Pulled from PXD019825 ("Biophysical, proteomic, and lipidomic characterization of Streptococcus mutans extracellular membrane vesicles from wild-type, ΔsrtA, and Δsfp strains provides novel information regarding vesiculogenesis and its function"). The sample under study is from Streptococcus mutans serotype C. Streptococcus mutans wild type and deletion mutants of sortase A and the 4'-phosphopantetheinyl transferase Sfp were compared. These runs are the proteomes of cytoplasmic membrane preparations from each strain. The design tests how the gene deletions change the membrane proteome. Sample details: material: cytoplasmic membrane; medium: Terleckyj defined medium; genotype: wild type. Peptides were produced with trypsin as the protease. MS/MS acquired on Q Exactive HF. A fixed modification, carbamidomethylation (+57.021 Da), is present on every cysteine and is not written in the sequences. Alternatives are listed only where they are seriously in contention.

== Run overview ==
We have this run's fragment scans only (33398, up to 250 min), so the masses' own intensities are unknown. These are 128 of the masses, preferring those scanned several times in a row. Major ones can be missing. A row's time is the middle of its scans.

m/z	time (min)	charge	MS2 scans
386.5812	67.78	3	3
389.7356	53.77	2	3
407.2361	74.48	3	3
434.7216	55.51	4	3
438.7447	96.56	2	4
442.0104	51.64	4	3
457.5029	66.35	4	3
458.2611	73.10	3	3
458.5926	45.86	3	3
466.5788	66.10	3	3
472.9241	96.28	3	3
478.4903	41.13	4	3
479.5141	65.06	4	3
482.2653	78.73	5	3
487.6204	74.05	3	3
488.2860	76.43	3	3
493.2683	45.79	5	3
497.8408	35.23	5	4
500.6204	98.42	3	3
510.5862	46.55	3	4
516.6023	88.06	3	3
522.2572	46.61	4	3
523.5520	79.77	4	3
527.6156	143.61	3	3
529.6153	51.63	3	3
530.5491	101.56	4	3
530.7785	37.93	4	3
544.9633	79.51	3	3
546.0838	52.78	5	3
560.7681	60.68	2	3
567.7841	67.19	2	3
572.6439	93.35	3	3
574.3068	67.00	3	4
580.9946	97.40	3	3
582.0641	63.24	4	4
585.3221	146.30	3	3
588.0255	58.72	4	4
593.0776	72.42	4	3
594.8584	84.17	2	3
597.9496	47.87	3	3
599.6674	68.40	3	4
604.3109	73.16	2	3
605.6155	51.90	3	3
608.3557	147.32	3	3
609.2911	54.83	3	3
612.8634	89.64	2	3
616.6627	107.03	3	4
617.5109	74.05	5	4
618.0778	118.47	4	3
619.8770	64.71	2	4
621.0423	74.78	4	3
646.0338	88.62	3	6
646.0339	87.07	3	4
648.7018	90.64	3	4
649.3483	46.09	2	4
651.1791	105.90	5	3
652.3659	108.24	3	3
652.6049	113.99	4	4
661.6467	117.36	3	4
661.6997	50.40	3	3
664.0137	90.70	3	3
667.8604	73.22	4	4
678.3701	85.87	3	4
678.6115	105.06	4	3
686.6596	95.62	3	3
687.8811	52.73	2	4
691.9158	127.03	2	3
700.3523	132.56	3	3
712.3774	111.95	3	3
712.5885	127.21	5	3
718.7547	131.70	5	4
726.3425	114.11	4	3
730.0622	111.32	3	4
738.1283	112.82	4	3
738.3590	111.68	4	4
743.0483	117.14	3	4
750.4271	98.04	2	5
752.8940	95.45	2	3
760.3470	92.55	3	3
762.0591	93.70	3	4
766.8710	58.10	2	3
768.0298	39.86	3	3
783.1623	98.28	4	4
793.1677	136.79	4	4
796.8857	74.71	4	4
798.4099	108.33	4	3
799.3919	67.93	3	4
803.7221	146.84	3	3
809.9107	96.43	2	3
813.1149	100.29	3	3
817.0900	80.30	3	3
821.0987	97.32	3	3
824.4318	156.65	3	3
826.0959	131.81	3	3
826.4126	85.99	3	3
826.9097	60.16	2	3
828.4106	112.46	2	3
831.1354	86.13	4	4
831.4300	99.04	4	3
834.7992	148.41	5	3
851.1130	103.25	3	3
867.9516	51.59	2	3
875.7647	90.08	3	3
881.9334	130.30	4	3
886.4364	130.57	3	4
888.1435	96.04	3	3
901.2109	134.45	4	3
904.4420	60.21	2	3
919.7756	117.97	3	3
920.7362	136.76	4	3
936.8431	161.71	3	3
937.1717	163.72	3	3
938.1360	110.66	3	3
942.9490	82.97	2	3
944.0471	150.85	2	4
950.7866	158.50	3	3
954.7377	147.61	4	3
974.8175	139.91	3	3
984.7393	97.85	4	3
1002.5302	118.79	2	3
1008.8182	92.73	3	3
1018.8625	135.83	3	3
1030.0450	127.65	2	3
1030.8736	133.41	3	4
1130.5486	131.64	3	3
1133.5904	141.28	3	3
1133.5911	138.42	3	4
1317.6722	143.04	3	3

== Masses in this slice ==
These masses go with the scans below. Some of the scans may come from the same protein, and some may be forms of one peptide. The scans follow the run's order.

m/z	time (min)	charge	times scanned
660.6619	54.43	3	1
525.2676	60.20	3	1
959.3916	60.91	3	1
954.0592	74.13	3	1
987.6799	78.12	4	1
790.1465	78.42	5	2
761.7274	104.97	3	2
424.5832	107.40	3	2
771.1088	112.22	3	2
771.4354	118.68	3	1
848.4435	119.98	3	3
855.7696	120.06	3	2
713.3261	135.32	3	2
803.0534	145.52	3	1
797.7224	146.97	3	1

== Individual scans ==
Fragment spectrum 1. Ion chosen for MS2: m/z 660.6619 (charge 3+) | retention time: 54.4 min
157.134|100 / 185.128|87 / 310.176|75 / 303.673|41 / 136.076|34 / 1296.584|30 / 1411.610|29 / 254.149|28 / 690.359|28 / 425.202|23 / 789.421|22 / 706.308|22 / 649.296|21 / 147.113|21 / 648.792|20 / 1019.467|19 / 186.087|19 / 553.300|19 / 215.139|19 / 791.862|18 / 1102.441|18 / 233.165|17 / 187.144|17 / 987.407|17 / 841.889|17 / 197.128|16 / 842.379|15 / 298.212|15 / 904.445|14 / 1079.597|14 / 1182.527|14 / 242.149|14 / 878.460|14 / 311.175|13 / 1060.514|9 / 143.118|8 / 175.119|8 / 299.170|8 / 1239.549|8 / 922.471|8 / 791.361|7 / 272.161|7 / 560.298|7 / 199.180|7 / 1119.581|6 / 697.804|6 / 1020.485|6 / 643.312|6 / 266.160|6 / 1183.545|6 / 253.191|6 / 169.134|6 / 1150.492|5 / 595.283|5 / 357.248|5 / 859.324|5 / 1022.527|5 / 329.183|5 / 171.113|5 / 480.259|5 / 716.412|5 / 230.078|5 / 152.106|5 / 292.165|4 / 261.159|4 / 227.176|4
Proposed sequence: ALLTGLN(deam)GGYDDVHKDYK, very strong, 99%
Peaks accounted for:
| m/z | ion |
|---|---|
| 136.076 | imm. Y |
| 143.118 | int. GL-CO |
| 147.113 | y_1 |
| 157.134 | a_2 |
| 171.113 | int. GL |
| 185.128 | b_2 |
| 187.144 | int. LT-CO |
| 197.128 | int. LT-H2O |
| 199.180 | int. LL-CO |
| 215.139 | int. LT |
| 227.176 | int. LL |
| 230.078 | int. N(deam)GG |
| 254.149 | int. LTG-H2O |
| 266.160 | int. HK |
| 272.161 | int. LTG |
| 292.165 | y_2-H2O |
| 298.212 | b_3 |
| 310.176 | y_2 |
| 425.202 | y_3 |
| 480.259 | int. DVHK |
| 553.300 | y_4 |
| 648.792 | y_11²⁺ |
| 649.296 | y_11²⁺ M+1 |
| 690.359 | y_5 |
| 697.804 | y_12-NH3²⁺ |
| 706.308 | y_12²⁺ |
| 789.421 | y_6 |
| 791.361 | y_14²⁺ |
| 841.889 | y_15²⁺ |
| 904.445 | y_7 |
| 1019.467 | y_8 |
| 1182.527 | y_9 |
| 1239.549 | y_10 |
| 1296.584 | y_11 |
| 1411.610 | y_12 |

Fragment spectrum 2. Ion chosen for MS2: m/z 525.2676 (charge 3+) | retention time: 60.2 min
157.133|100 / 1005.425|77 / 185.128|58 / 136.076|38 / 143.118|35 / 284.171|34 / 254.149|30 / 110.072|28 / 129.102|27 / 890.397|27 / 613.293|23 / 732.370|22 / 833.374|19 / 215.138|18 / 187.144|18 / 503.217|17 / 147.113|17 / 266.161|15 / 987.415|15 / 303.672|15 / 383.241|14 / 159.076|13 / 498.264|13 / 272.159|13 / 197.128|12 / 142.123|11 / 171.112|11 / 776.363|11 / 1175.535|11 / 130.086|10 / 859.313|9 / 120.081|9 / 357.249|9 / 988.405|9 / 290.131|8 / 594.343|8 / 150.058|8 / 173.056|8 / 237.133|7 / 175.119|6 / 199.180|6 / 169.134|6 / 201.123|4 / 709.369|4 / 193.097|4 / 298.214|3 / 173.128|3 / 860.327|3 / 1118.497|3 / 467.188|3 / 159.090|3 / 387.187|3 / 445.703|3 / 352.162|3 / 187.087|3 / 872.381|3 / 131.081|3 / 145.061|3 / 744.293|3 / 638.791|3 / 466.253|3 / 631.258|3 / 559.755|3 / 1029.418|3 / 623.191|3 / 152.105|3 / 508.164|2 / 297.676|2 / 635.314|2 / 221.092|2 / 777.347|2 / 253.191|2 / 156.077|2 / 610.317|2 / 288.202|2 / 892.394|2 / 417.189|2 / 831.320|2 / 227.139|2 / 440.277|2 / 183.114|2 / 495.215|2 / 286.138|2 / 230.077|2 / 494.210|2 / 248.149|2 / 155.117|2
Compared with scan 1, this peptide measures about 406.18 Da lighter. Recurring here: scan 1's b_2, b_3 and y_1. Moved by the same mass: scan 1's y_5 to 284.171 (y_2 here), y_6 to 383.241 (y_3 here), y_7 to 498.264 (y_4 here), y_8 to 613.293 (y_5 here), y_10 to 833.374 (y_7 here).
Proposed sequence: ALLTGLN(deam)GGYDDVHK, very strong, 99%
Peaks accounted for:
| m/z | ion |
|---|---|
| 110.072 | imm. H |
| 129.102 | y_1-H2O |
| 130.086 | y_1-NH3 |
| 131.081 | int. TG-CO |
| 136.076 | imm. Y |
| 143.118 | int. GL-CO |
| 145.061 | int. N(deam)G-CO |
| 147.113 | y_1 |
| 157.133 | a_2 |
| 159.076 | int. TG |
| 171.112 | int. GL |
| 173.056 | int. N(deam)G |
| 185.128 | b_2 |
| 187.144 | int. LT-CO |
| 193.097 | int. GY-CO |
| 197.128 | int. LT-H2O |
| 215.138 | int. LT |
| 221.092 | int. GY |
| 230.077 | int. N(deam)GG |
| 237.133 | int. VH |
| 254.149 | int. LTG-H2O |
| 266.161 | y_2-H2O |
| 272.159 | int. LTG |
| 284.171 | y_2 |
| 286.138 | int. GLN(deam) |
| 298.214 | b_3 |
| 352.162 | int. DVH |
| 383.241 | y_3 |
| 387.187 | int. TGLN(deam) |
| 417.189 | y_7²⁺ |
| 445.703 | y_8²⁺ |
| 467.188 | int. DDVH |
| 494.210 | y_9-H2O²⁺ |
| 498.264 | y_4 |
| 503.217 | y_9²⁺ |
| 559.755 | y_10²⁺ |
| 613.293 | y_5 |
| 638.791 | y_12²⁺ |
| 776.363 | y_6 |
| 833.374 | y_7 |
| 872.381 | y_8-H2O |
| 890.397 | y_8 |
| 987.415 | y_9-H2O |
| 988.405 | y_9-NH3 |
| 1005.425 | y_9 |
| 1118.497 | y_10 |
| 1175.535 | y_11 |

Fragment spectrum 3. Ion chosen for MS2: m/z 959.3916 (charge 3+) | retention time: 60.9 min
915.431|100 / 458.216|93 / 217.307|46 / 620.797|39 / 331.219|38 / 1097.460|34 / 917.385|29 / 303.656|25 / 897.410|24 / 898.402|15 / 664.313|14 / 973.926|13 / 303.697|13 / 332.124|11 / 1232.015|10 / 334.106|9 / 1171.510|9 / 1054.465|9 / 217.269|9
Proposed sequence: EGYGEM(ox)SCISCCVSPLDPENEDRR, strong, 90%
Peaks accounted for:
| m/z | ion |
|---|---|
| 331.219 | y_2 |
| 332.124 | b_3-H2O |
| 334.106 | int. GEM(ox) |
| 458.216 | y_7²⁺ |
| 620.797 | y_10²⁺ |
| 664.313 | y_11²⁺ |
| 897.410 | y_7-H2O |
| 898.402 | y_7-NH3 |
| 915.431 | y_7 |
| 917.385 | y_15²⁺ |
| 973.926 | y_16²⁺ |
| 1097.460 | y_18²⁺ |

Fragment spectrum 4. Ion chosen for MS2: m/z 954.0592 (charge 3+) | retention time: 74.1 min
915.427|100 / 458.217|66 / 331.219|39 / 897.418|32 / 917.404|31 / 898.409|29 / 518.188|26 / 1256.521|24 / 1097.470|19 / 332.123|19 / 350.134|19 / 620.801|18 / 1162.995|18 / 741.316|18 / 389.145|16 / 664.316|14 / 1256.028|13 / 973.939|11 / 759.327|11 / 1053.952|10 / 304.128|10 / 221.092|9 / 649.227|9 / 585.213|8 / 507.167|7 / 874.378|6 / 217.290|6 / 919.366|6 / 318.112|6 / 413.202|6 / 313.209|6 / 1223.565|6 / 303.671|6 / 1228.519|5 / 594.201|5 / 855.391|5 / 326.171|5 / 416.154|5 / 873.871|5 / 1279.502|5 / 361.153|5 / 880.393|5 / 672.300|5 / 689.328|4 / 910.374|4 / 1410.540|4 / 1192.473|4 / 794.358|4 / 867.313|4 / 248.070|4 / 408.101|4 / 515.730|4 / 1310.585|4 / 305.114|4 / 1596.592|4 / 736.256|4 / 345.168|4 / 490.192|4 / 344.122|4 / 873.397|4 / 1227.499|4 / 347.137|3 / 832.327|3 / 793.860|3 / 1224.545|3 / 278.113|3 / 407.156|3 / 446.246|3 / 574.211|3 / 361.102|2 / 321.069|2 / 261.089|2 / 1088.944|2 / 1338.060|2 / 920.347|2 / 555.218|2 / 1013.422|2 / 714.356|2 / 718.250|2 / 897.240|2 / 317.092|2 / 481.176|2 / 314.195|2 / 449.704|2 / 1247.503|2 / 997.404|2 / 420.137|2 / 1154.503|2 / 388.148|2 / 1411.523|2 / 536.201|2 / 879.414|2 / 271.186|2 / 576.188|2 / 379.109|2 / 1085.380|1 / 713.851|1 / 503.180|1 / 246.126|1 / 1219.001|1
Compared with scan 3, this peptide measures about 16.00 Da lighter. The peaks in common include scan 3's y_2, y_7, y_7²⁺, y_10²⁺, y_11²⁺, y_15²⁺, y_16²⁺ and y_18²⁺.
Proposed sequence: EGYGEMSCISCCVSPLDPENEDRR, very strong, 99%
Peaks accounted for:
| m/z | ion |
|---|---|
| 221.092 | int. GY |
| 248.070 | int. SC |
| 261.089 | int. EM |
| 278.113 | int. GYG |
| 313.209 | y_2-H2O |
| 314.195 | y_2-NH3 |
| 318.112 | int. GEM |
| 321.069 | int. CC |
| 326.171 | int. PLD |
| 331.219 | y_2 |
| 332.123 | b_3-H2O |
| 345.168 | y_5²⁺ |
| 347.137 | int. CVS |
| 350.134 | b_3 |
| 361.102 | int. MSC-H2O |
| 361.153 | int. SCI |
| 379.109 | int. MSC |
| 389.145 | b_4-H2O |
| 407.156 | b_4 |
| 408.101 | int. SCC |
| 413.202 | int. SPLD |
| 420.137 | int. CCV |
| 446.246 | y_3 |
| 449.704 | y_7-NH3²⁺ |
| 458.217 | y_7²⁺ |
| 481.176 | int. YGEM |
| 507.167 | int. SCCV |
| 515.730 | y_8²⁺ |
| 518.188 | b_5-H2O |
| 536.201 | b_5 |
| 585.213 | int. PENED |
| 620.801 | y_10²⁺ |
| 649.227 | b_6-H2O |
| 664.316 | y_11²⁺ |
| 672.300 | y_5-NH3 |
| 689.328 | y_5 |
| 713.851 | y_12²⁺ |
| 714.356 | y_12²⁺ M+1 |
| 736.256 | b_7-H2O |
| 741.316 | int. PENEDR |
| 793.860 | y_13²⁺ |
| 794.358 | y_13²⁺ M+1 |
| 873.871 | y_14²⁺ |
| 874.378 | y_14²⁺ M+1 |
| 897.418 | y_7-H2O |
| 898.409 | y_7-NH3 |
| 915.427 | y_7 |
| 917.404 | y_15²⁺ |
| 973.939 | y_16²⁺ |
| 1013.422 | y_8-NH3 |
| 1053.952 | y_17²⁺ |
| 1088.944 | y_18-NH3²⁺ |
| 1097.470 | y_18²⁺ |
| 1162.995 | y_19²⁺ |
| 1219.001 | y_20-NH3²⁺ |
| 1223.565 | y_10-NH3 |
| 1227.499 | y_20²⁺ |
| 1247.503 | y_21-NH3²⁺ |
| 1256.028 | y_21²⁺ |
| 1256.521 | y_21²⁺ M+1 |
| 1310.585 | y_11-NH3 |

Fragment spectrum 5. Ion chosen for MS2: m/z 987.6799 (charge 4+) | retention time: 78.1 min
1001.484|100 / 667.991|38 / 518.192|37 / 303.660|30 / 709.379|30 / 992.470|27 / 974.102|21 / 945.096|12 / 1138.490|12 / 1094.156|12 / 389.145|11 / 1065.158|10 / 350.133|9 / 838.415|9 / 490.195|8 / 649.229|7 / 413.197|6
Proposed sequence: EGYGEMSCISCCVSPLDPENEDRRHNLQYFGAR picked at isotope +1, strong, 90%
Peaks accounted for:
| m/z | ion |
|---|---|
| 350.133 | b_3 |
| 389.145 | b_4-H2O |
| 518.192 | b_5-H2O |
| 649.229 | b_6-H2O |
| 667.991 | y_16³⁺ |
| 709.379 | y_11²⁺ |
| 838.415 | y_21³⁺ |
| 945.096 | y_23³⁺ |
| 974.102 | y_24³⁺ |
| 992.470 | y_16-H2O²⁺ |
| 1001.484 | y_16²⁺ |
| 1065.158 | y_26³⁺ |
| 1094.156 | y_27³⁺ |

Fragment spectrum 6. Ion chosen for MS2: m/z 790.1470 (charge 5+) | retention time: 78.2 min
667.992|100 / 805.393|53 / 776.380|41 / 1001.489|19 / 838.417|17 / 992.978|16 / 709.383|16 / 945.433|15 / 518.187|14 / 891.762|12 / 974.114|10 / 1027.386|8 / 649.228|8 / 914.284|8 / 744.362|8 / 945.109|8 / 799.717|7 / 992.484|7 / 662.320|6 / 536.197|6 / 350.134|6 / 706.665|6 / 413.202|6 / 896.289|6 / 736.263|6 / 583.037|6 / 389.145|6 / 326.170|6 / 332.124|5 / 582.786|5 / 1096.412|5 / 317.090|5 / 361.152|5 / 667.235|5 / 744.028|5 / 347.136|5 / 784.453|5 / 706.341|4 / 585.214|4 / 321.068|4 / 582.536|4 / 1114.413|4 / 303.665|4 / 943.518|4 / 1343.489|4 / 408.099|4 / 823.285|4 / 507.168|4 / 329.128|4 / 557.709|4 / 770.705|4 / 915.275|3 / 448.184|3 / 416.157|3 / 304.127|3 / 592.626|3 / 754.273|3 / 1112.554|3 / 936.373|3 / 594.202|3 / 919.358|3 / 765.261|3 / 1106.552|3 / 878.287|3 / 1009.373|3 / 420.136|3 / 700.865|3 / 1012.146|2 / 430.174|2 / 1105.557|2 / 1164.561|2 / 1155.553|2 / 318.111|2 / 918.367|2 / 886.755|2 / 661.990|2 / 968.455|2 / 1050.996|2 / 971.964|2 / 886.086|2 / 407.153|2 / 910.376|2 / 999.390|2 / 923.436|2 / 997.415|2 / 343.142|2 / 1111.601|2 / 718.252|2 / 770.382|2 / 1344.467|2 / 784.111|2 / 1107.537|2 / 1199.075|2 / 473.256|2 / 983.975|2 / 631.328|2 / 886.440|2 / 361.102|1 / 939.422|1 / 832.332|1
Against scan 4, the neutral mass is about 1086.54 Da heavier. Shared peaks include scan 4's b_3, b_4 and b_5. Moved by the same mass, divided by the ion's charge: scan 4's y_7²⁺ to 1001.489 (y_16²⁺ here).
Proposed sequence: EGYGEMSCISCCVSPLDPENEDRRHNLQYFGAR, very strong, 99%
Peaks accounted for:
| m/z | ion |
|---|---|
| 318.111 | int. GEM |
| 321.068 | int. CC |
| 326.170 | int. PLD |
| 329.128 | int. CVS-H2O |
| 332.124 | b_3-H2O |
| 343.142 | int. SCI-H2O |
| 347.136 | int. CVS |
| 350.134 | b_3 |
| 361.152 | int. SCI |
| 389.145 | b_4-H2O |
| 407.153 | b_4 |
| 408.099 | int. SCC |
| 413.202 | int. SPLD |
| 420.136 | int. CCV |
| 448.184 | int. SCIS |
| 473.256 | y_11³⁺ |
| 507.168 | int. SCCV |
| 518.187 | b_5-H2O |
| 536.197 | b_5 |
| 585.214 | int. PENED |
| 592.626 | y_14³⁺ |
| 631.328 | y_10²⁺ |
| 649.228 | b_6-H2O |
| 667.235 | b_6 |
| 667.992 | y_16³⁺ |
| 700.865 | y_11-NH3²⁺ |
| 706.341 | y_17³⁺ |
| 709.383 | y_11²⁺ |
| 736.263 | b_7-H2O |
| 744.028 | y_18³⁺ |
| 744.362 | y_18³⁺ M+1 |
| 754.273 | b_7 |
| 776.380 | y_19³⁺ |
| 805.393 | y_20³⁺ |
| 838.417 | y_21³⁺ |
| 891.762 | y_22³⁺ |
| 896.289 | b_8-H2O |
| 914.284 | b_8 |
| 945.109 | y_23³⁺ |
| 974.114 | y_24³⁺ |
| 992.484 | y_16-H2O²⁺ |
| 992.978 | y_16-NH3²⁺ |
| 999.390 | a_9 |
| 1001.489 | y_16²⁺ |
| 1009.373 | b_9-H2O |
| 1027.386 | b_9 |
| 1096.412 | b_10-H2O |
| 1105.557 | y_9 |
| 1106.552 | y_18-H2O²⁺ |
| 1114.413 | b_10 |
| 1155.553 | y_19-NH3²⁺ |
| 1199.075 | y_20-NH3²⁺ |

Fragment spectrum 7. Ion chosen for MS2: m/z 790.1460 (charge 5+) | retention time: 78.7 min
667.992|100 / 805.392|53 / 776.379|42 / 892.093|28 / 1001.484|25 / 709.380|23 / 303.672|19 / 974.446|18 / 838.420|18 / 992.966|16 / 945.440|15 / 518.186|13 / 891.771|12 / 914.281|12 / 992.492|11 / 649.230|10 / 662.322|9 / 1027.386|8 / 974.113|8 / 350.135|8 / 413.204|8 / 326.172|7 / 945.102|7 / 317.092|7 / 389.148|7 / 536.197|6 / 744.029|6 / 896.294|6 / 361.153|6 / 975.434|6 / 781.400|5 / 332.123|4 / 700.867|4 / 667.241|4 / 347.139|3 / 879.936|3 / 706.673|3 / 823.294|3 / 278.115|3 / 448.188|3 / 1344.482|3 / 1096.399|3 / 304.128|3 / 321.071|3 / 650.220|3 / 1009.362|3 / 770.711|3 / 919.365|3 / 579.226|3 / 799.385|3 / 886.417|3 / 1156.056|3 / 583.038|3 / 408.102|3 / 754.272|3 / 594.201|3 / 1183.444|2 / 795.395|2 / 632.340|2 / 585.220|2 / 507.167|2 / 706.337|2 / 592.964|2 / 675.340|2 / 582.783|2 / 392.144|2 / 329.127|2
The same precursor as scan 6. The peaks in common include that scan's y_16³⁺, y_17³⁺, y_18³⁺, y_19³⁺, y_20³⁺, y_21³⁺, y_23³⁺ and y_24³⁺.
Proposed sequence: EGYGEMSCISCCVSPLDPENEDRRHNLQYFGAR, strong, 90%
Peaks accounted for:
| m/z | ion |
|---|---|
| 278.115 | int. GYG |
| 321.071 | int. CC |
| 326.172 | int. PLD |
| 329.127 | int. CVS-H2O |
| 332.123 | b_3-H2O |
| 347.139 | int. CVS |
| 350.135 | b_3 |
| 361.153 | int. SCI |
| 389.148 | b_4-H2O |
| 408.102 | int. SCC |
| 413.204 | int. SPLD |
| 448.188 | int. SCIS |
| 507.167 | int. SCCV |
| 518.186 | b_5-H2O |
| 536.197 | b_5 |
| 649.230 | b_6-H2O |
| 667.241 | b_6 |
| 667.992 | y_16³⁺ |
| 700.867 | y_11-NH3²⁺ |
| 706.337 | y_17³⁺ |
| 706.673 | y_17³⁺ M+1 |
| 709.380 | y_11²⁺ |
| 744.029 | y_18³⁺ |
| 754.272 | b_7 |
| 776.379 | y_19³⁺ |
| 805.392 | y_20³⁺ |
| 838.420 | y_21³⁺ |
| 879.936 | y_14-NH3²⁺ |
| 896.294 | b_8-H2O |
| 945.102 | y_23³⁺ |
| 945.440 | y_23³⁺ M+1 |
| 974.113 | y_24³⁺ |
| 974.446 | y_24³⁺ M+1 |
| 992.492 | y_16-H2O²⁺ |
| 992.966 | y_16-NH3²⁺ |
| 1001.484 | y_16²⁺ |
| 1027.386 | b_9 |
| 1096.399 | b_10-H2O |

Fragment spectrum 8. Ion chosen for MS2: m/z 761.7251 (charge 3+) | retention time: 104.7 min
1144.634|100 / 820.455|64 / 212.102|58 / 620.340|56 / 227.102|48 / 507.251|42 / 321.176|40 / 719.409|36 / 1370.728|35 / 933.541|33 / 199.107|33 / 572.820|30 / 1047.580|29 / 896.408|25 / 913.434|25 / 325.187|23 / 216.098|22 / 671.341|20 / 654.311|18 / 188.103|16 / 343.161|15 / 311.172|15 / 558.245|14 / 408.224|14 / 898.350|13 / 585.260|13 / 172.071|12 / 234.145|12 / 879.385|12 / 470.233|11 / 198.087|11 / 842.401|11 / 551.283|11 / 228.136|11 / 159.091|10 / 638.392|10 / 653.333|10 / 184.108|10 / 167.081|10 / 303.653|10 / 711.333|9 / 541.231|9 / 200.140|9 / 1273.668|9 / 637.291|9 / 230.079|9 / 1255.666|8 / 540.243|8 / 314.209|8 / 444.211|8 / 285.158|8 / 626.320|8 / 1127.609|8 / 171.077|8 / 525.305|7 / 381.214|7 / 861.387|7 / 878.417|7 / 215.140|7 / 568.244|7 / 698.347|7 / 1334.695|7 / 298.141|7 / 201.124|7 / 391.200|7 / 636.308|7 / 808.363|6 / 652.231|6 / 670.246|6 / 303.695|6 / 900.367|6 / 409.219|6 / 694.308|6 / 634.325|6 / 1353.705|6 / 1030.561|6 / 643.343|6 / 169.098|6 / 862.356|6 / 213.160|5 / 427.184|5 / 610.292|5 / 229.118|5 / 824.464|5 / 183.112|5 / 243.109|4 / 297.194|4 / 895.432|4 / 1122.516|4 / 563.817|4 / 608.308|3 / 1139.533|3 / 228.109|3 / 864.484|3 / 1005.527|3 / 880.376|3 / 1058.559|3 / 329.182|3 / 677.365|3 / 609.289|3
Proposed sequence: NTLDNIGNAPEPNLTVLWSSK, very strong, 99%
Peaks accounted for:
| m/z | ion |
|---|---|
| 159.091 | imm. W |
| 169.098 | int. AP |
| 172.071 | int. GN |
| 183.112 | int. TV-H2O |
| 184.108 | int. PN-CO |
| 188.103 | a_2 |
| 198.087 | b_2-H2O |
| 199.107 | int. PE-CO |
| 200.140 | int. NI-CO |
| 201.124 | int. TV |
| 212.102 | int. PN |
| 213.160 | int. VL |
| 215.140 | int. TL |
| 216.098 | b_2 |
| 227.102 | int. PE |
| 228.136 | int. NI |
| 229.118 | int. LD |
| 230.079 | int. DN |
| 234.145 | y_2 |
| 243.109 | int. GNA |
| 285.158 | int. NIG |
| 298.141 | int. APE |
| 311.172 | b_3-H2O |
| 314.209 | int. LTV |
| 321.176 | y_3 |
| 325.187 | int. PNL |
| 329.182 | b_3 |
| 343.161 | int. LDN |
| 427.184 | b_4-NH3 |
| 444.211 | b_4 |
| 507.251 | y_4 |
| 525.305 | int. PNLTV |
| 540.243 | b_5-H2O |
| 541.231 | b_5-NH3 |
| 551.283 | int. PEPNL |
| 558.245 | b_5 |
| 563.817 | y_10-H2O²⁺ |
| 572.820 | y_10²⁺ |
| 620.340 | y_5 |
| 643.343 | a_6 |
| 653.333 | b_6-H2O |
| 654.311 | b_6-NH3 |
| 671.341 | b_6 |
| 711.333 | b_7-NH3 |
| 719.409 | y_6 |
| 820.455 | y_7 |
| 842.401 | b_8 |
| 895.432 | b_9-H2O |
| 896.408 | b_9-NH3 |
| 913.434 | b_9 |
| 933.541 | y_8 |
| 1030.561 | y_9-NH3 |
| 1047.580 | y_9 |
| 1122.516 | b_11-NH3 |
| 1127.609 | y_10-NH3 |
| 1139.533 | b_11 |
| 1144.634 | y_10 |
| 1255.666 | y_11-H2O |
| 1273.668 | y_11 |
| 1353.705 | y_12-NH3 |
| 1370.728 | y_12 |

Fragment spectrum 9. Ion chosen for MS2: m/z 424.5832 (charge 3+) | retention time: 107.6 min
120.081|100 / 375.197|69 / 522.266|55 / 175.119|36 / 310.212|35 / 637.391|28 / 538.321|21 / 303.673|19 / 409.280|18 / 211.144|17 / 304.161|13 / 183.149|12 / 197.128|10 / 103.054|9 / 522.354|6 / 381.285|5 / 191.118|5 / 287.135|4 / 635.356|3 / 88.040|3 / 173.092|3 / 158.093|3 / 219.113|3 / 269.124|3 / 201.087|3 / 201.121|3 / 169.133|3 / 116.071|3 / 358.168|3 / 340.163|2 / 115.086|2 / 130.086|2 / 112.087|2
Proposed sequence: VPIVLDIFAER, very strong, 99%
Peaks accounted for:
| m/z | ion |
|---|---|
| 88.040 | imm. D |
| 112.087 | imm. R-NH3 |
| 120.081 | imm. F |
| 158.093 | y_1-NH3 |
| 169.133 | a_2 |
| 173.092 | int. AE-CO |
| 175.119 | y_1 |
| 183.149 | int. PI-CO |
| 191.118 | int. FA-CO |
| 197.128 | b_2 |
| 201.087 | int. AE |
| 211.144 | int. PI |
| 219.113 | int. FA |
| 287.135 | y_2-NH3 |
| 304.161 | y_2 |
| 310.212 | b_3 |
| 358.168 | y_3-NH3 |
| 375.197 | y_3 |
| 381.285 | a_4 |
| 409.280 | b_4 |
| 522.266 | y_4 |
| 538.321 | int. PIVLD |
| 635.356 | y_5 |
| 637.391 | b_6 |

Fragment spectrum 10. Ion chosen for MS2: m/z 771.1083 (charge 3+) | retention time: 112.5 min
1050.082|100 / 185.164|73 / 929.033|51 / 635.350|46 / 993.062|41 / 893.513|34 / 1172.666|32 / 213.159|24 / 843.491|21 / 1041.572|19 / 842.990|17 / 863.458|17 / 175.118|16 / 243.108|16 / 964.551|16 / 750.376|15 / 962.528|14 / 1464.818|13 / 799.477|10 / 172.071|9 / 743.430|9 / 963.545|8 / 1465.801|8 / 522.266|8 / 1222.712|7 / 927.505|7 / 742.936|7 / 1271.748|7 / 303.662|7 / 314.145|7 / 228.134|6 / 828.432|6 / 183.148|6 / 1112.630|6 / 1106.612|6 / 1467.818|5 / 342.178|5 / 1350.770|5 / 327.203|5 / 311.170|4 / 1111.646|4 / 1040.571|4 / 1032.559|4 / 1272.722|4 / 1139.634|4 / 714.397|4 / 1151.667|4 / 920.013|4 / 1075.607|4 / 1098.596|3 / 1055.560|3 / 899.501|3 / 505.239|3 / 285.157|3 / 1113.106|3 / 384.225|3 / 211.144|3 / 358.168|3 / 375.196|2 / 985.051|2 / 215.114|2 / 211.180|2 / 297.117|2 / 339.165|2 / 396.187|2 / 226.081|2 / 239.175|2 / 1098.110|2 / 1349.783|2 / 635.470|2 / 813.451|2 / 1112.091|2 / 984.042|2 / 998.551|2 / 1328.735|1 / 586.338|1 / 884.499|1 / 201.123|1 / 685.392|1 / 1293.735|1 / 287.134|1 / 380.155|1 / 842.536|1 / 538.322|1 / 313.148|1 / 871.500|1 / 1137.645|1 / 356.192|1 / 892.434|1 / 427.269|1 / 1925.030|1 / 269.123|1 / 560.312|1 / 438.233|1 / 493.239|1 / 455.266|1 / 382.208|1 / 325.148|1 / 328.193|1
Compared with scan 9, this peptide measures about 1039.58 Da heavier. The peaks in common include scan 9's y_1, y_3, y_4 and y_5. Moved by the same mass: that scan's b_3 to 1349.783 (b_14 here).
Proposed sequence: VINGAATSLGRVPIVLDIFAER, very strong, 99%
Peaks accounted for:
| m/z | ion |
|---|---|
| 172.071 | int. NG |
| 175.118 | y_1 |
| 183.148 | int. PI-CO |
| 185.164 | a_2 |
| 201.123 | int. SL |
| 211.144 | int. PI |
| 213.159 | b_2 |
| 228.134 | int. IN |
| 243.108 | int. NGA |
| 285.157 | int. ING |
| 287.134 | y_2-NH3 |
| 314.145 | int. NGAA |
| 327.203 | b_3 |
| 356.192 | int. INGA |
| 358.168 | y_3-NH3 |
| 375.196 | y_3 |
| 384.225 | b_4 |
| 427.269 | a_5 |
| 438.233 | b_5-NH3 |
| 455.266 | b_5 |
| 505.239 | y_4-NH3 |
| 522.266 | y_4 |
| 538.322 | int. PIVLD |
| 635.350 | y_5 |
| 742.936 | y_13²⁺ |
| 750.376 | y_6 |
| 799.477 | y_14²⁺ |
| 842.990 | y_15²⁺ |
| 843.491 | y_15²⁺ M+1 |
| 863.458 | y_7 |
| 893.513 | y_16²⁺ |
| 920.013 | y_17-H2O²⁺ |
| 929.033 | y_17²⁺ |
| 962.528 | y_8 |
| 964.551 | y_18²⁺ |
| 984.042 | y_19-H2O²⁺ |
| 993.062 | y_19²⁺ |
| 1040.571 | b_11 |
| 1041.572 | y_20-NH3²⁺ |
| 1050.082 | y_20²⁺ |
| 1075.607 | y_9 |
| 1098.110 | y_21-NH3²⁺ |
| 1106.612 | y_21²⁺ |
| 1139.634 | b_12 |
| 1172.666 | y_10 |
| 1271.748 | y_11 |
| 1349.783 | b_14 |
| 1467.818 | y_13-NH3 |

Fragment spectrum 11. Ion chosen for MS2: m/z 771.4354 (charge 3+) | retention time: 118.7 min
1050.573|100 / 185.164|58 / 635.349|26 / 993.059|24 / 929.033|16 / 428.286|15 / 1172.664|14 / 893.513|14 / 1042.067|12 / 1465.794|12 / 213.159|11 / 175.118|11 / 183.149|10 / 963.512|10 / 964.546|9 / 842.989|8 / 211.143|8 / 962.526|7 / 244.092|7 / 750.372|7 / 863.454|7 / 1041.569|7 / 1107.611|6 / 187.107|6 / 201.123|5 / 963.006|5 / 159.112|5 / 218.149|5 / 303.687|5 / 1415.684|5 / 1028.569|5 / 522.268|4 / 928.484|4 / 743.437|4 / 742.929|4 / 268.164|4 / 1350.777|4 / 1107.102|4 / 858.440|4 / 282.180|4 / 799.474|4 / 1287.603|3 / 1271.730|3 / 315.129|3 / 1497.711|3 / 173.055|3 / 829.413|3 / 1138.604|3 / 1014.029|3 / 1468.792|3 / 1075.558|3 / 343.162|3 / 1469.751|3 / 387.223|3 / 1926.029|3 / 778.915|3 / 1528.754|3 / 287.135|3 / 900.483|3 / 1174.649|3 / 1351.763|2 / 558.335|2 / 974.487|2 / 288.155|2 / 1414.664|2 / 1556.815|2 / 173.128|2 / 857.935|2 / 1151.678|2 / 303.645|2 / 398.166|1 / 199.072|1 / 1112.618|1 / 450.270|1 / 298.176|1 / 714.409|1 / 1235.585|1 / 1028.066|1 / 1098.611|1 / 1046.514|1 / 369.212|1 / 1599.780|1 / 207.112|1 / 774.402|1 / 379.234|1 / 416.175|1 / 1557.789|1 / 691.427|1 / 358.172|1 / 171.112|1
Compared with scan 10, this peptide measures about 0.98 Da heavier. The peaks in common include scan 10's y_11, y_13²⁺, y_14²⁺, y_15²⁺, y_16²⁺, y_17²⁺, y_18²⁺ and y_19²⁺. Moved by the same mass, divided by the ion's charge: scan 10's b_11 to 1041.569, b_14 to 1350.777, y_20²⁺ to 1050.573, y_21²⁺ to 1107.102.
Proposed sequence: VIN(deam)GAATSLGRVPIVLDIFAER, very strong, 99%
Peaks accounted for:
| m/z | ion |
|---|---|
| 171.112 | int. LG |
| 173.055 | int. N(deam)G |
| 173.128 | int. SL-CO |
| 175.118 | y_1 |
| 183.149 | int. PI-CO |
| 185.164 | a_2 |
| 201.123 | int. SL |
| 211.143 | int. PI |
| 213.159 | b_2 |
| 244.092 | int. N(deam)GA |
| 287.135 | y_2-NH3 |
| 315.129 | int. N(deam)GAA |
| 358.172 | y_3-NH3 |
| 522.268 | y_4 |
| 635.349 | y_5 |
| 714.409 | y_12²⁺ |
| 742.929 | y_13²⁺ |
| 743.437 | y_13²⁺ M+1 |
| 750.372 | y_6 |
| 799.474 | y_14²⁺ |
| 842.989 | y_15²⁺ |
| 863.454 | y_7 |
| 893.513 | y_16²⁺ |
| 929.033 | y_17²⁺ |
| 962.526 | y_8 |
| 964.546 | y_18²⁺ |
| 993.059 | y_19²⁺ |
| 1041.569 | b_11 |
| 1042.067 | y_20-NH3²⁺ |
| 1050.573 | y_20²⁺ |
| 1098.611 | y_21-NH3²⁺ |
| 1107.102 | y_21²⁺ |
| 1107.611 | y_21²⁺ M+1 |
| 1172.664 | y_10 |
| 1271.730 | y_11 |
| 1350.777 | b_14 |

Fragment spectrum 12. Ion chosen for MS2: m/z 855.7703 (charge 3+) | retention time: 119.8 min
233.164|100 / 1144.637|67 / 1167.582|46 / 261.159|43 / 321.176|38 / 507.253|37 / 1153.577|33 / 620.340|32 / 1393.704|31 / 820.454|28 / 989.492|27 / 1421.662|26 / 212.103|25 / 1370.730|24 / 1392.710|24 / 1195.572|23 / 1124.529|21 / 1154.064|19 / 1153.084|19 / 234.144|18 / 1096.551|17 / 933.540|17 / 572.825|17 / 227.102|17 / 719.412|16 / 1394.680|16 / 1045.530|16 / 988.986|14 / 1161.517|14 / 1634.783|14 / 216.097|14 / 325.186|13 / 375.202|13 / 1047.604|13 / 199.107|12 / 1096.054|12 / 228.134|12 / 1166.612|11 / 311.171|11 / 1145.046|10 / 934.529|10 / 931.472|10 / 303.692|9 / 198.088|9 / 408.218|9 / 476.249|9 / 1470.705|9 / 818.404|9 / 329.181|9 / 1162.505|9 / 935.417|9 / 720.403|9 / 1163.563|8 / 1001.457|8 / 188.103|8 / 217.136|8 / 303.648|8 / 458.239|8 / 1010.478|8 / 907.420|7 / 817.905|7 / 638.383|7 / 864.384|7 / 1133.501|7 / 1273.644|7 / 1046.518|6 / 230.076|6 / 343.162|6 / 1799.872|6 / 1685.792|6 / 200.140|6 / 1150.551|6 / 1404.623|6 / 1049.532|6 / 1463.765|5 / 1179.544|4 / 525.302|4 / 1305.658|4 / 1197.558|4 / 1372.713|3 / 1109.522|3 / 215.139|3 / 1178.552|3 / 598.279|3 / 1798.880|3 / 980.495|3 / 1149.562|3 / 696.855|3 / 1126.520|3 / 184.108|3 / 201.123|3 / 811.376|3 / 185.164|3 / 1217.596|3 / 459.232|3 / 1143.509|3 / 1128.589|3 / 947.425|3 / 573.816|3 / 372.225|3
Compared with scan 8, the neutral mass is about 282.14 Da heavier. Shared peaks include that scan's y_3, y_4, y_5, y_6, y_7, y_8, y_10 and y_10²⁺. Shifted by that mass: scan 8's b_11 to 1421.662 (b_13 here).
Proposed sequence: FLNTLDNIGNAPEPNLTVLWSSK with a sodium ion in place of a proton (+21.982 Da) (unlocalised), strong, 90%
Peaks accounted for:
| m/z | ion |
|---|---|
| 184.108 | int. PN-CO |
| 188.103 | int. NT-CO |
| 198.088 | int. NT-H2O |
| 200.140 | int. LN-CO |
| 201.123 | int. TV |
| 212.103 | int. PN |
| 215.139 | int. TL |
| 216.097 | int. NT |
| 228.134 | int. LN |
| 230.076 | int. DN |
| 233.164 | a_2 |
| 234.144 | y_2 |
| 261.159 | b_2 |
| 311.171 | int. LNT-H2O |
| 321.176 | y_3 |
| 325.186 | int. PNL |
| 329.181 | int. LNT |
| 343.162 | int. LDN |
| 375.202 | b_3 |
| 458.239 | b_4-H2O |
| 476.249 | b_4 |
| 507.253 | y_4 |
| 525.302 | int. PNLTV |
| 572.825 | y_10²⁺ |
| 620.340 | y_5 |
| 638.383 | int. PNLTVL |
| 696.855 | y_12²⁺ |
| 719.412 | y_6 |
| 817.905 | y_15²⁺ |
| 818.404 | b_7 |
| 820.454 | y_7 |
| 933.540 | y_8 |
| 988.986 | y_18²⁺ |
| 989.492 | y_18²⁺ M+1 |
| 1045.530 | y_19²⁺ |
| 1096.054 | y_20²⁺ |
| 1096.551 | y_20²⁺ M+1 |
| 1144.637 | y_10 |
| 1153.084 | y_21²⁺ |
| 1153.577 | y_21²⁺ M+1 |
| 1392.710 | y_12 |
| 1393.704 | y_12 M+1 |
| 1404.623 | b_13-NH3 |
| 1421.662 | b_13 |
| 1463.765 | y_13 |

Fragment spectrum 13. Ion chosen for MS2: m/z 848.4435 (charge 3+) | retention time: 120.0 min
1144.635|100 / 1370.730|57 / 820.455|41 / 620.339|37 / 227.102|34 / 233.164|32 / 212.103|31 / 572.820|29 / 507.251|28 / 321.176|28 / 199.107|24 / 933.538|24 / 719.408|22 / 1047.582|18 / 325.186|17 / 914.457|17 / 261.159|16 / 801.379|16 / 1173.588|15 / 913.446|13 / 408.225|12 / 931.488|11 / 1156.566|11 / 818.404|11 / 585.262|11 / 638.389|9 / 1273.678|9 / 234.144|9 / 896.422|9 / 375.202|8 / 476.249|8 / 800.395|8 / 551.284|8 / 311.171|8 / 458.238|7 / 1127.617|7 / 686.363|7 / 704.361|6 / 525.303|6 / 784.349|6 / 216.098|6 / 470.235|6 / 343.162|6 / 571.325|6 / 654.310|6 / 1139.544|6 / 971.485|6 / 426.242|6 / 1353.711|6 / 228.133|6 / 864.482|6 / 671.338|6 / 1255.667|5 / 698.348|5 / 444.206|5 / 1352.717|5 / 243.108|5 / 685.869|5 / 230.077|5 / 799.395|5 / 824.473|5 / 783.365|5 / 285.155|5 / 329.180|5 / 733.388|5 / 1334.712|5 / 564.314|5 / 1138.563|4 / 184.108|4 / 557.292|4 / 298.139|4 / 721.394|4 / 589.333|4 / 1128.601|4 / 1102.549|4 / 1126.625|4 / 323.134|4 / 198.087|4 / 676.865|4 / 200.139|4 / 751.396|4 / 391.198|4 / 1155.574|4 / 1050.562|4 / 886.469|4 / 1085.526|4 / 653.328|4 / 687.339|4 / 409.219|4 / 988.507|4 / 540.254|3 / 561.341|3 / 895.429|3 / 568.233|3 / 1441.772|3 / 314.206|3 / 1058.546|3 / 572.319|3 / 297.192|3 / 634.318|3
Compared with scan 12, the neutral mass is about 21.98 Da lighter. Shared peaks include scan 12's y_3, y_4, y_5, y_6, y_7, y_8, y_10 and y_10²⁺. Shifted by that mass, divided by the ion's charge: scan 12's y_12 to 1370.730, y_12²⁺ to 685.869, y_13 to 1441.772.
Proposed sequence: FLNTLDNIGNAPEPNLTVLWSSK, very strong, 99%
Peaks accounted for:
| m/z | ion |
|---|---|
| 184.108 | int. PN-CO |
| 198.087 | int. NT-H2O |
| 199.107 | int. PE-CO |
| 200.139 | int. LN-CO |
| 212.103 | int. PN |
| 216.098 | int. NT |
| 227.102 | int. PE |
| 228.133 | int. LN |
| 230.077 | int. DN |
| 233.164 | a_2 |
| 234.144 | y_2 |
| 243.108 | int. GNA |
| 261.159 | b_2 |
| 285.155 | int. NIG |
| 298.139 | int. APE |
| 311.171 | int. LNT-H2O |
| 314.206 | int. LTV |
| 321.176 | y_3 |
| 325.186 | int. PNL |
| 329.180 | int. LNT |
| 343.162 | int. LDN |
| 375.202 | b_3 |
| 444.206 | int. NTLD |
| 458.238 | b_4-H2O |
| 476.249 | b_4 |
| 507.251 | y_4 |
| 525.303 | int. PNLTV |
| 551.284 | int. PEPNL |
| 561.341 | a_5 |
| 571.325 | b_5-H2O |
| 572.820 | y_10²⁺ |
| 589.333 | b_5 |
| 620.339 | y_5 |
| 638.389 | int. PNLTVL |
| 676.865 | y_12-H2O²⁺ |
| 685.869 | y_12²⁺ |
| 687.339 | b_6-NH3 |
| 704.361 | b_6 |
| 719.408 | y_6 |
| 721.394 | y_13²⁺ |
| 800.395 | b_7-H2O |
| 801.379 | b_7-NH3 |
| 818.404 | b_7 |
| 820.455 | y_7 |
| 914.457 | b_8-NH3 |
| 931.488 | b_8 |
| 933.538 | y_8 |
| 971.485 | b_9-NH3 |
| 988.507 | b_9 |
| 1047.582 | y_9 |
| 1085.526 | b_10-NH3 |
| 1102.549 | b_10 |
| 1126.625 | y_10-H2O |
| 1127.617 | y_10-NH3 |
| 1144.635 | y_10 |
| 1155.574 | b_11-H2O |
| 1156.566 | b_11-NH3 |
| 1173.588 | b_11 |
| 1255.667 | y_11-H2O |
| 1273.678 | y_11 |
| 1352.717 | y_12-H2O |
| 1353.711 | y_12-NH3 |
| 1370.730 | y_12 |
| 1441.772 | y_13 |

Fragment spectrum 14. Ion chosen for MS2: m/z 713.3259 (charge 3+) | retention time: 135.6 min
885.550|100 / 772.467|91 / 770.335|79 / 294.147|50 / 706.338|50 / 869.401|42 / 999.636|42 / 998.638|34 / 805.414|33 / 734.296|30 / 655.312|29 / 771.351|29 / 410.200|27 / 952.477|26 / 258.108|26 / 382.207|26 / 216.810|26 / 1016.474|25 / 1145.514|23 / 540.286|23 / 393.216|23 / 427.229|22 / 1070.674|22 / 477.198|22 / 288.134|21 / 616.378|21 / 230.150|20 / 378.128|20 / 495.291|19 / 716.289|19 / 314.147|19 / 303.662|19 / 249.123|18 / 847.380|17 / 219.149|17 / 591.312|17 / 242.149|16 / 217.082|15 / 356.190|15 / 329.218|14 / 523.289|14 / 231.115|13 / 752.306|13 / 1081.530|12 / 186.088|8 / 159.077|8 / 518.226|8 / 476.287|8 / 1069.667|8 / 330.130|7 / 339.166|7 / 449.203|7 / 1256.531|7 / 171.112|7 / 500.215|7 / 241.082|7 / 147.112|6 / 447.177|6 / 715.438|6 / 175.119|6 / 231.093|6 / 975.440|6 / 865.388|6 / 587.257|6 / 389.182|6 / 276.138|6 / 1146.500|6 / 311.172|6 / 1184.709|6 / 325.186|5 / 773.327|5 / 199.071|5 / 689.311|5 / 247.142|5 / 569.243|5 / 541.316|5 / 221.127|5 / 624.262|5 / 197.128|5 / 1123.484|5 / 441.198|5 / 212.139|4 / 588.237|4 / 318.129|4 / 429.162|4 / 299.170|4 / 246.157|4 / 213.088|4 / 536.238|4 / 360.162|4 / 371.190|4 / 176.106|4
Proposed sequence: GTFTESEIQEFVDDFVM(ox)K, very strong, 99%
Peaks accounted for:
| m/z | ion |
|---|---|
| 147.112 | y_1 |
| 159.077 | b_2 |
| 230.150 | y_2-CH4SO |
| 276.138 | y_2-H2O |
| 288.134 | b_3-H2O |
| 294.147 | y_2 |
| 318.129 | int. TES |
| 329.218 | y_3-CH4SO |
| 330.130 | int. VDD |
| 371.190 | int. EIQ |
| 378.128 | int. DDF |
| 389.182 | b_4-H2O |
| 393.216 | y_3 |
| 476.287 | y_4-CH4SO |
| 477.198 | int. FVDD |
| 518.226 | b_5-H2O |
| 536.238 | b_5 |
| 540.286 | y_4 |
| 591.312 | y_5-CH4SO |
| 655.312 | y_5 |
| 706.338 | y_6-CH4SO |
| 734.296 | b_7-H2O |
| 752.306 | b_7 |
| 770.335 | y_6 |
| 847.380 | b_8-H2O |
| 865.388 | b_8 |
| 869.401 | y_7 |
| 952.477 | y_8-CH4SO |
| 975.440 | b_9-H2O |
| 1016.474 | y_8 |
| 1145.514 | y_9 |
| 1256.531 | y_10-NH3 |
Probably mixed in: LGANAILGVSIAVAR (2+), giving b_2 171.112, y_1 175.119, b_3 242.149, y_2 246.157, b_4 356.190, b_5 427.229, y_6 616.378, y_8 772.467, y_9 885.550, y_10 998.638, y_11 1069.667

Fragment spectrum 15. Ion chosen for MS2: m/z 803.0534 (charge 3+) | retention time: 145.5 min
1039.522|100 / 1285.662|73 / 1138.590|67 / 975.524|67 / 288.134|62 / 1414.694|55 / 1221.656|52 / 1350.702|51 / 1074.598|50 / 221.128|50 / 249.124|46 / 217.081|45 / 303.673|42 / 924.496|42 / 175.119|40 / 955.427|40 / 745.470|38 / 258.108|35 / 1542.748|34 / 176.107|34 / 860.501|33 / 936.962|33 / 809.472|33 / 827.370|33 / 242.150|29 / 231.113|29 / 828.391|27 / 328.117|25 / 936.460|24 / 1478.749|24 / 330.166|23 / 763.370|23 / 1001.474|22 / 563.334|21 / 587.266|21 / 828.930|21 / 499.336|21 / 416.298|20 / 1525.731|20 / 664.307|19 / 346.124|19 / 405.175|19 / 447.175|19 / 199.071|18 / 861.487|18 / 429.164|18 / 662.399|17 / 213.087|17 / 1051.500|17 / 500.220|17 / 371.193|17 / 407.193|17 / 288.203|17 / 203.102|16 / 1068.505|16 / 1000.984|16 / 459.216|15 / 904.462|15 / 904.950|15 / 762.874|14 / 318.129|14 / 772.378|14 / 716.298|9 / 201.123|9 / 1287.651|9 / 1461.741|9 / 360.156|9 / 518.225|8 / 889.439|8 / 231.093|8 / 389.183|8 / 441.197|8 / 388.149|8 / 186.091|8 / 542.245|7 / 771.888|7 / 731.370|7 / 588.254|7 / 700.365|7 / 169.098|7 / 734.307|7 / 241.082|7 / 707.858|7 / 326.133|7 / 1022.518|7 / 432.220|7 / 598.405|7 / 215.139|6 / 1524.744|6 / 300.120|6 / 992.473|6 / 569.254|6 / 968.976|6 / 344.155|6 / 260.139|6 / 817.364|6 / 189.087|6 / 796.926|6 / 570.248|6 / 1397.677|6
Relative to scan 14, the neutral mass is about 269.18 Da heavier. Moved by the same mass: scan 14's y_1 to 416.298 (y_3 here), y_2 to 563.334 (y_4 here), y_3 to 662.399 (y_5 here), y_4 to 809.472 (y_6 here), y_5 to 924.496 (y_7 here).
Proposed sequence: GTFTESEIQEFVDDFVM(ox)KLR, very strong, 99%
Peaks accounted for:
| m/z | ion |
|---|---|
| 175.119 | y_1 |
| 288.134 | b_3-H2O |
| 288.203 | y_2 |
| 300.120 | int. TES-H2O |
| 318.129 | int. TES |
| 330.166 | int. SEI |
| 346.124 | int. ESE |
| 371.193 | int. EIQ |
| 389.183 | b_4-H2O |
| 405.175 | int. QEF |
| 407.193 | b_4 |
| 416.298 | y_3 |
| 447.175 | int. TESE |
| 499.336 | y_4-CH4SO |
| 518.225 | b_5-H2O |
| 563.334 | y_4 |
| 598.405 | y_5-CH4SO |
| 662.399 | y_5 |
| 707.858 | y_11²⁺ |
| 734.307 | b_7-H2O |
| 745.470 | y_6-CH4SO |
| 762.874 | y_12-H2O²⁺ |
| 763.370 | y_12-NH3²⁺ |
| 771.888 | y_12²⁺ |
| 809.472 | y_6 |
| 860.501 | y_7-CH4SO |
| 904.462 | y_15-CH4SO²⁺ |
| 924.496 | y_7 |
| 936.460 | y_15²⁺ |
| 936.962 | y_15²⁺ M+1 |
| 975.524 | y_8-CH4SO |
| 992.473 | y_16-NH3²⁺ |
| 1000.984 | y_16²⁺ |
| 1039.522 | y_8 |
| 1051.500 | y_17²⁺ |
| 1074.598 | y_9-CH4SO |
| 1138.590 | y_9 |
| 1221.656 | y_10-CH4SO |
| 1285.662 | y_10 |
| 1350.702 | y_11-CH4SO |
| 1397.677 | y_11-NH3 |
| 1414.694 | y_11 |
| 1524.744 | y_12-H2O |
| 1525.731 | y_12-NH3 |
| 1542.748 | y_12 |

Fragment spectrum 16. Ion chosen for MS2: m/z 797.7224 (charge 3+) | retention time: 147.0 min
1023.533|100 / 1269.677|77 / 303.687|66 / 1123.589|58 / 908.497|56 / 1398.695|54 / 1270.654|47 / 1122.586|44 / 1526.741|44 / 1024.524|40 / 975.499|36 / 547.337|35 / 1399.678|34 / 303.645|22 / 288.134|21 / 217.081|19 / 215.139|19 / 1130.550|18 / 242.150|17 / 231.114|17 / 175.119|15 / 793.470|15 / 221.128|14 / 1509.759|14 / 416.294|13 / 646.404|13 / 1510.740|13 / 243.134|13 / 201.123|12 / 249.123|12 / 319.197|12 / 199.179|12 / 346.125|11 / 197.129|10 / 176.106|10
Against scan 15, the neutral mass is about 15.99 Da lighter. Recurring here: that scan's y_1 and y_3. Moved by the same mass: scan 15's y_4 to 547.337, y_5 to 646.404, y_6 to 793.470, y_7 to 908.497, y_8 to 1023.533.
Proposed sequence: GTFTESEIQEFVDDFVMKLR, very strong, 99%
Peaks accounted for:
| m/z | ion |
|---|---|
| 175.119 | y_1 |
| 215.139 | int. EI-CO |
| 217.081 | int. ES |
| 221.128 | int. TF-CO |
| 231.114 | int. VM |
| 242.150 | int. IQ |
| 243.134 | int. EI |
| 249.123 | int. TF |
| 288.134 | b_3-H2O |
| 346.125 | int. ESE |
| 416.294 | y_3 |
| 547.337 | y_4 |
| 646.404 | y_5 |
| 793.470 | y_6 |
| 908.497 | y_7 |
| 1023.533 | y_8 |
| 1122.586 | y_9 |
| 1123.589 | y_9 M+1 |
| 1269.677 | y_10 |
| 1398.695 | y_11 |
| 1509.759 | y_12-NH3 |
| 1526.741 | y_12 |

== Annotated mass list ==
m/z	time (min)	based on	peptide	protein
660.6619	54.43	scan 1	ALLTGLN(deam)GGYDDVHKDYK	pfl
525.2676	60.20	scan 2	ALLTGLN(deam)GGYDDVHK	pfl
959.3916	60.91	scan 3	EGYGEM(ox)SCISCCVSPLDPENEDRR	pfl
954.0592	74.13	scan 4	EGYGEMSCISCCVSPLDPENEDRR	pfl
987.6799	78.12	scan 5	EGYGEMSCISCCVSPLDPENEDRRHNLQYFGAR picked at isotope +1	pfl
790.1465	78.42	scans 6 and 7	EGYGEMSCISCCVSPLDPENEDRRHNLQYFGAR	pfl
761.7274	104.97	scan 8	NTLDNIGNAPEPNLTVLWSSK	pfl
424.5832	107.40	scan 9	VPIVLDIFAER	pfl
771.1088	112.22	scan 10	VINGAATSLGRVPIVLDIFAER	pfl
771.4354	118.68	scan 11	VIN(deam)GAATSLGRVPIVLDIFAER	pfl
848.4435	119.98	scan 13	FLNTLDNIGNAPEPNLTVLWSSK	pfl
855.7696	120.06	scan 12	FLNTLDNIGNAPEPNLTVLWSSK and a sodium ion in place of a proton (+21.982 Da), position not fixed by the fragments	pfl
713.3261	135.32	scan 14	GTFTESEIQEFVDDFVM(ox)K	pfl
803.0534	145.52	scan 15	GTFTESEIQEFVDDFVM(ox)KLR	pfl
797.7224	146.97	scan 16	GTFTESEIQEFVDDFVMKLR	pfl

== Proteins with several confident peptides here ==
- Scans 1, 2, 3, 4, 5, 6, 7, 8, 9, 10, 11, 12, 13, 14, 15 and 16: 10 peptides of Formate acetyltransferase (pfl, Q59934). These scans cover residues 263-284, 289-308, 351-373, 403-435 and 441-458 of its 775 residues.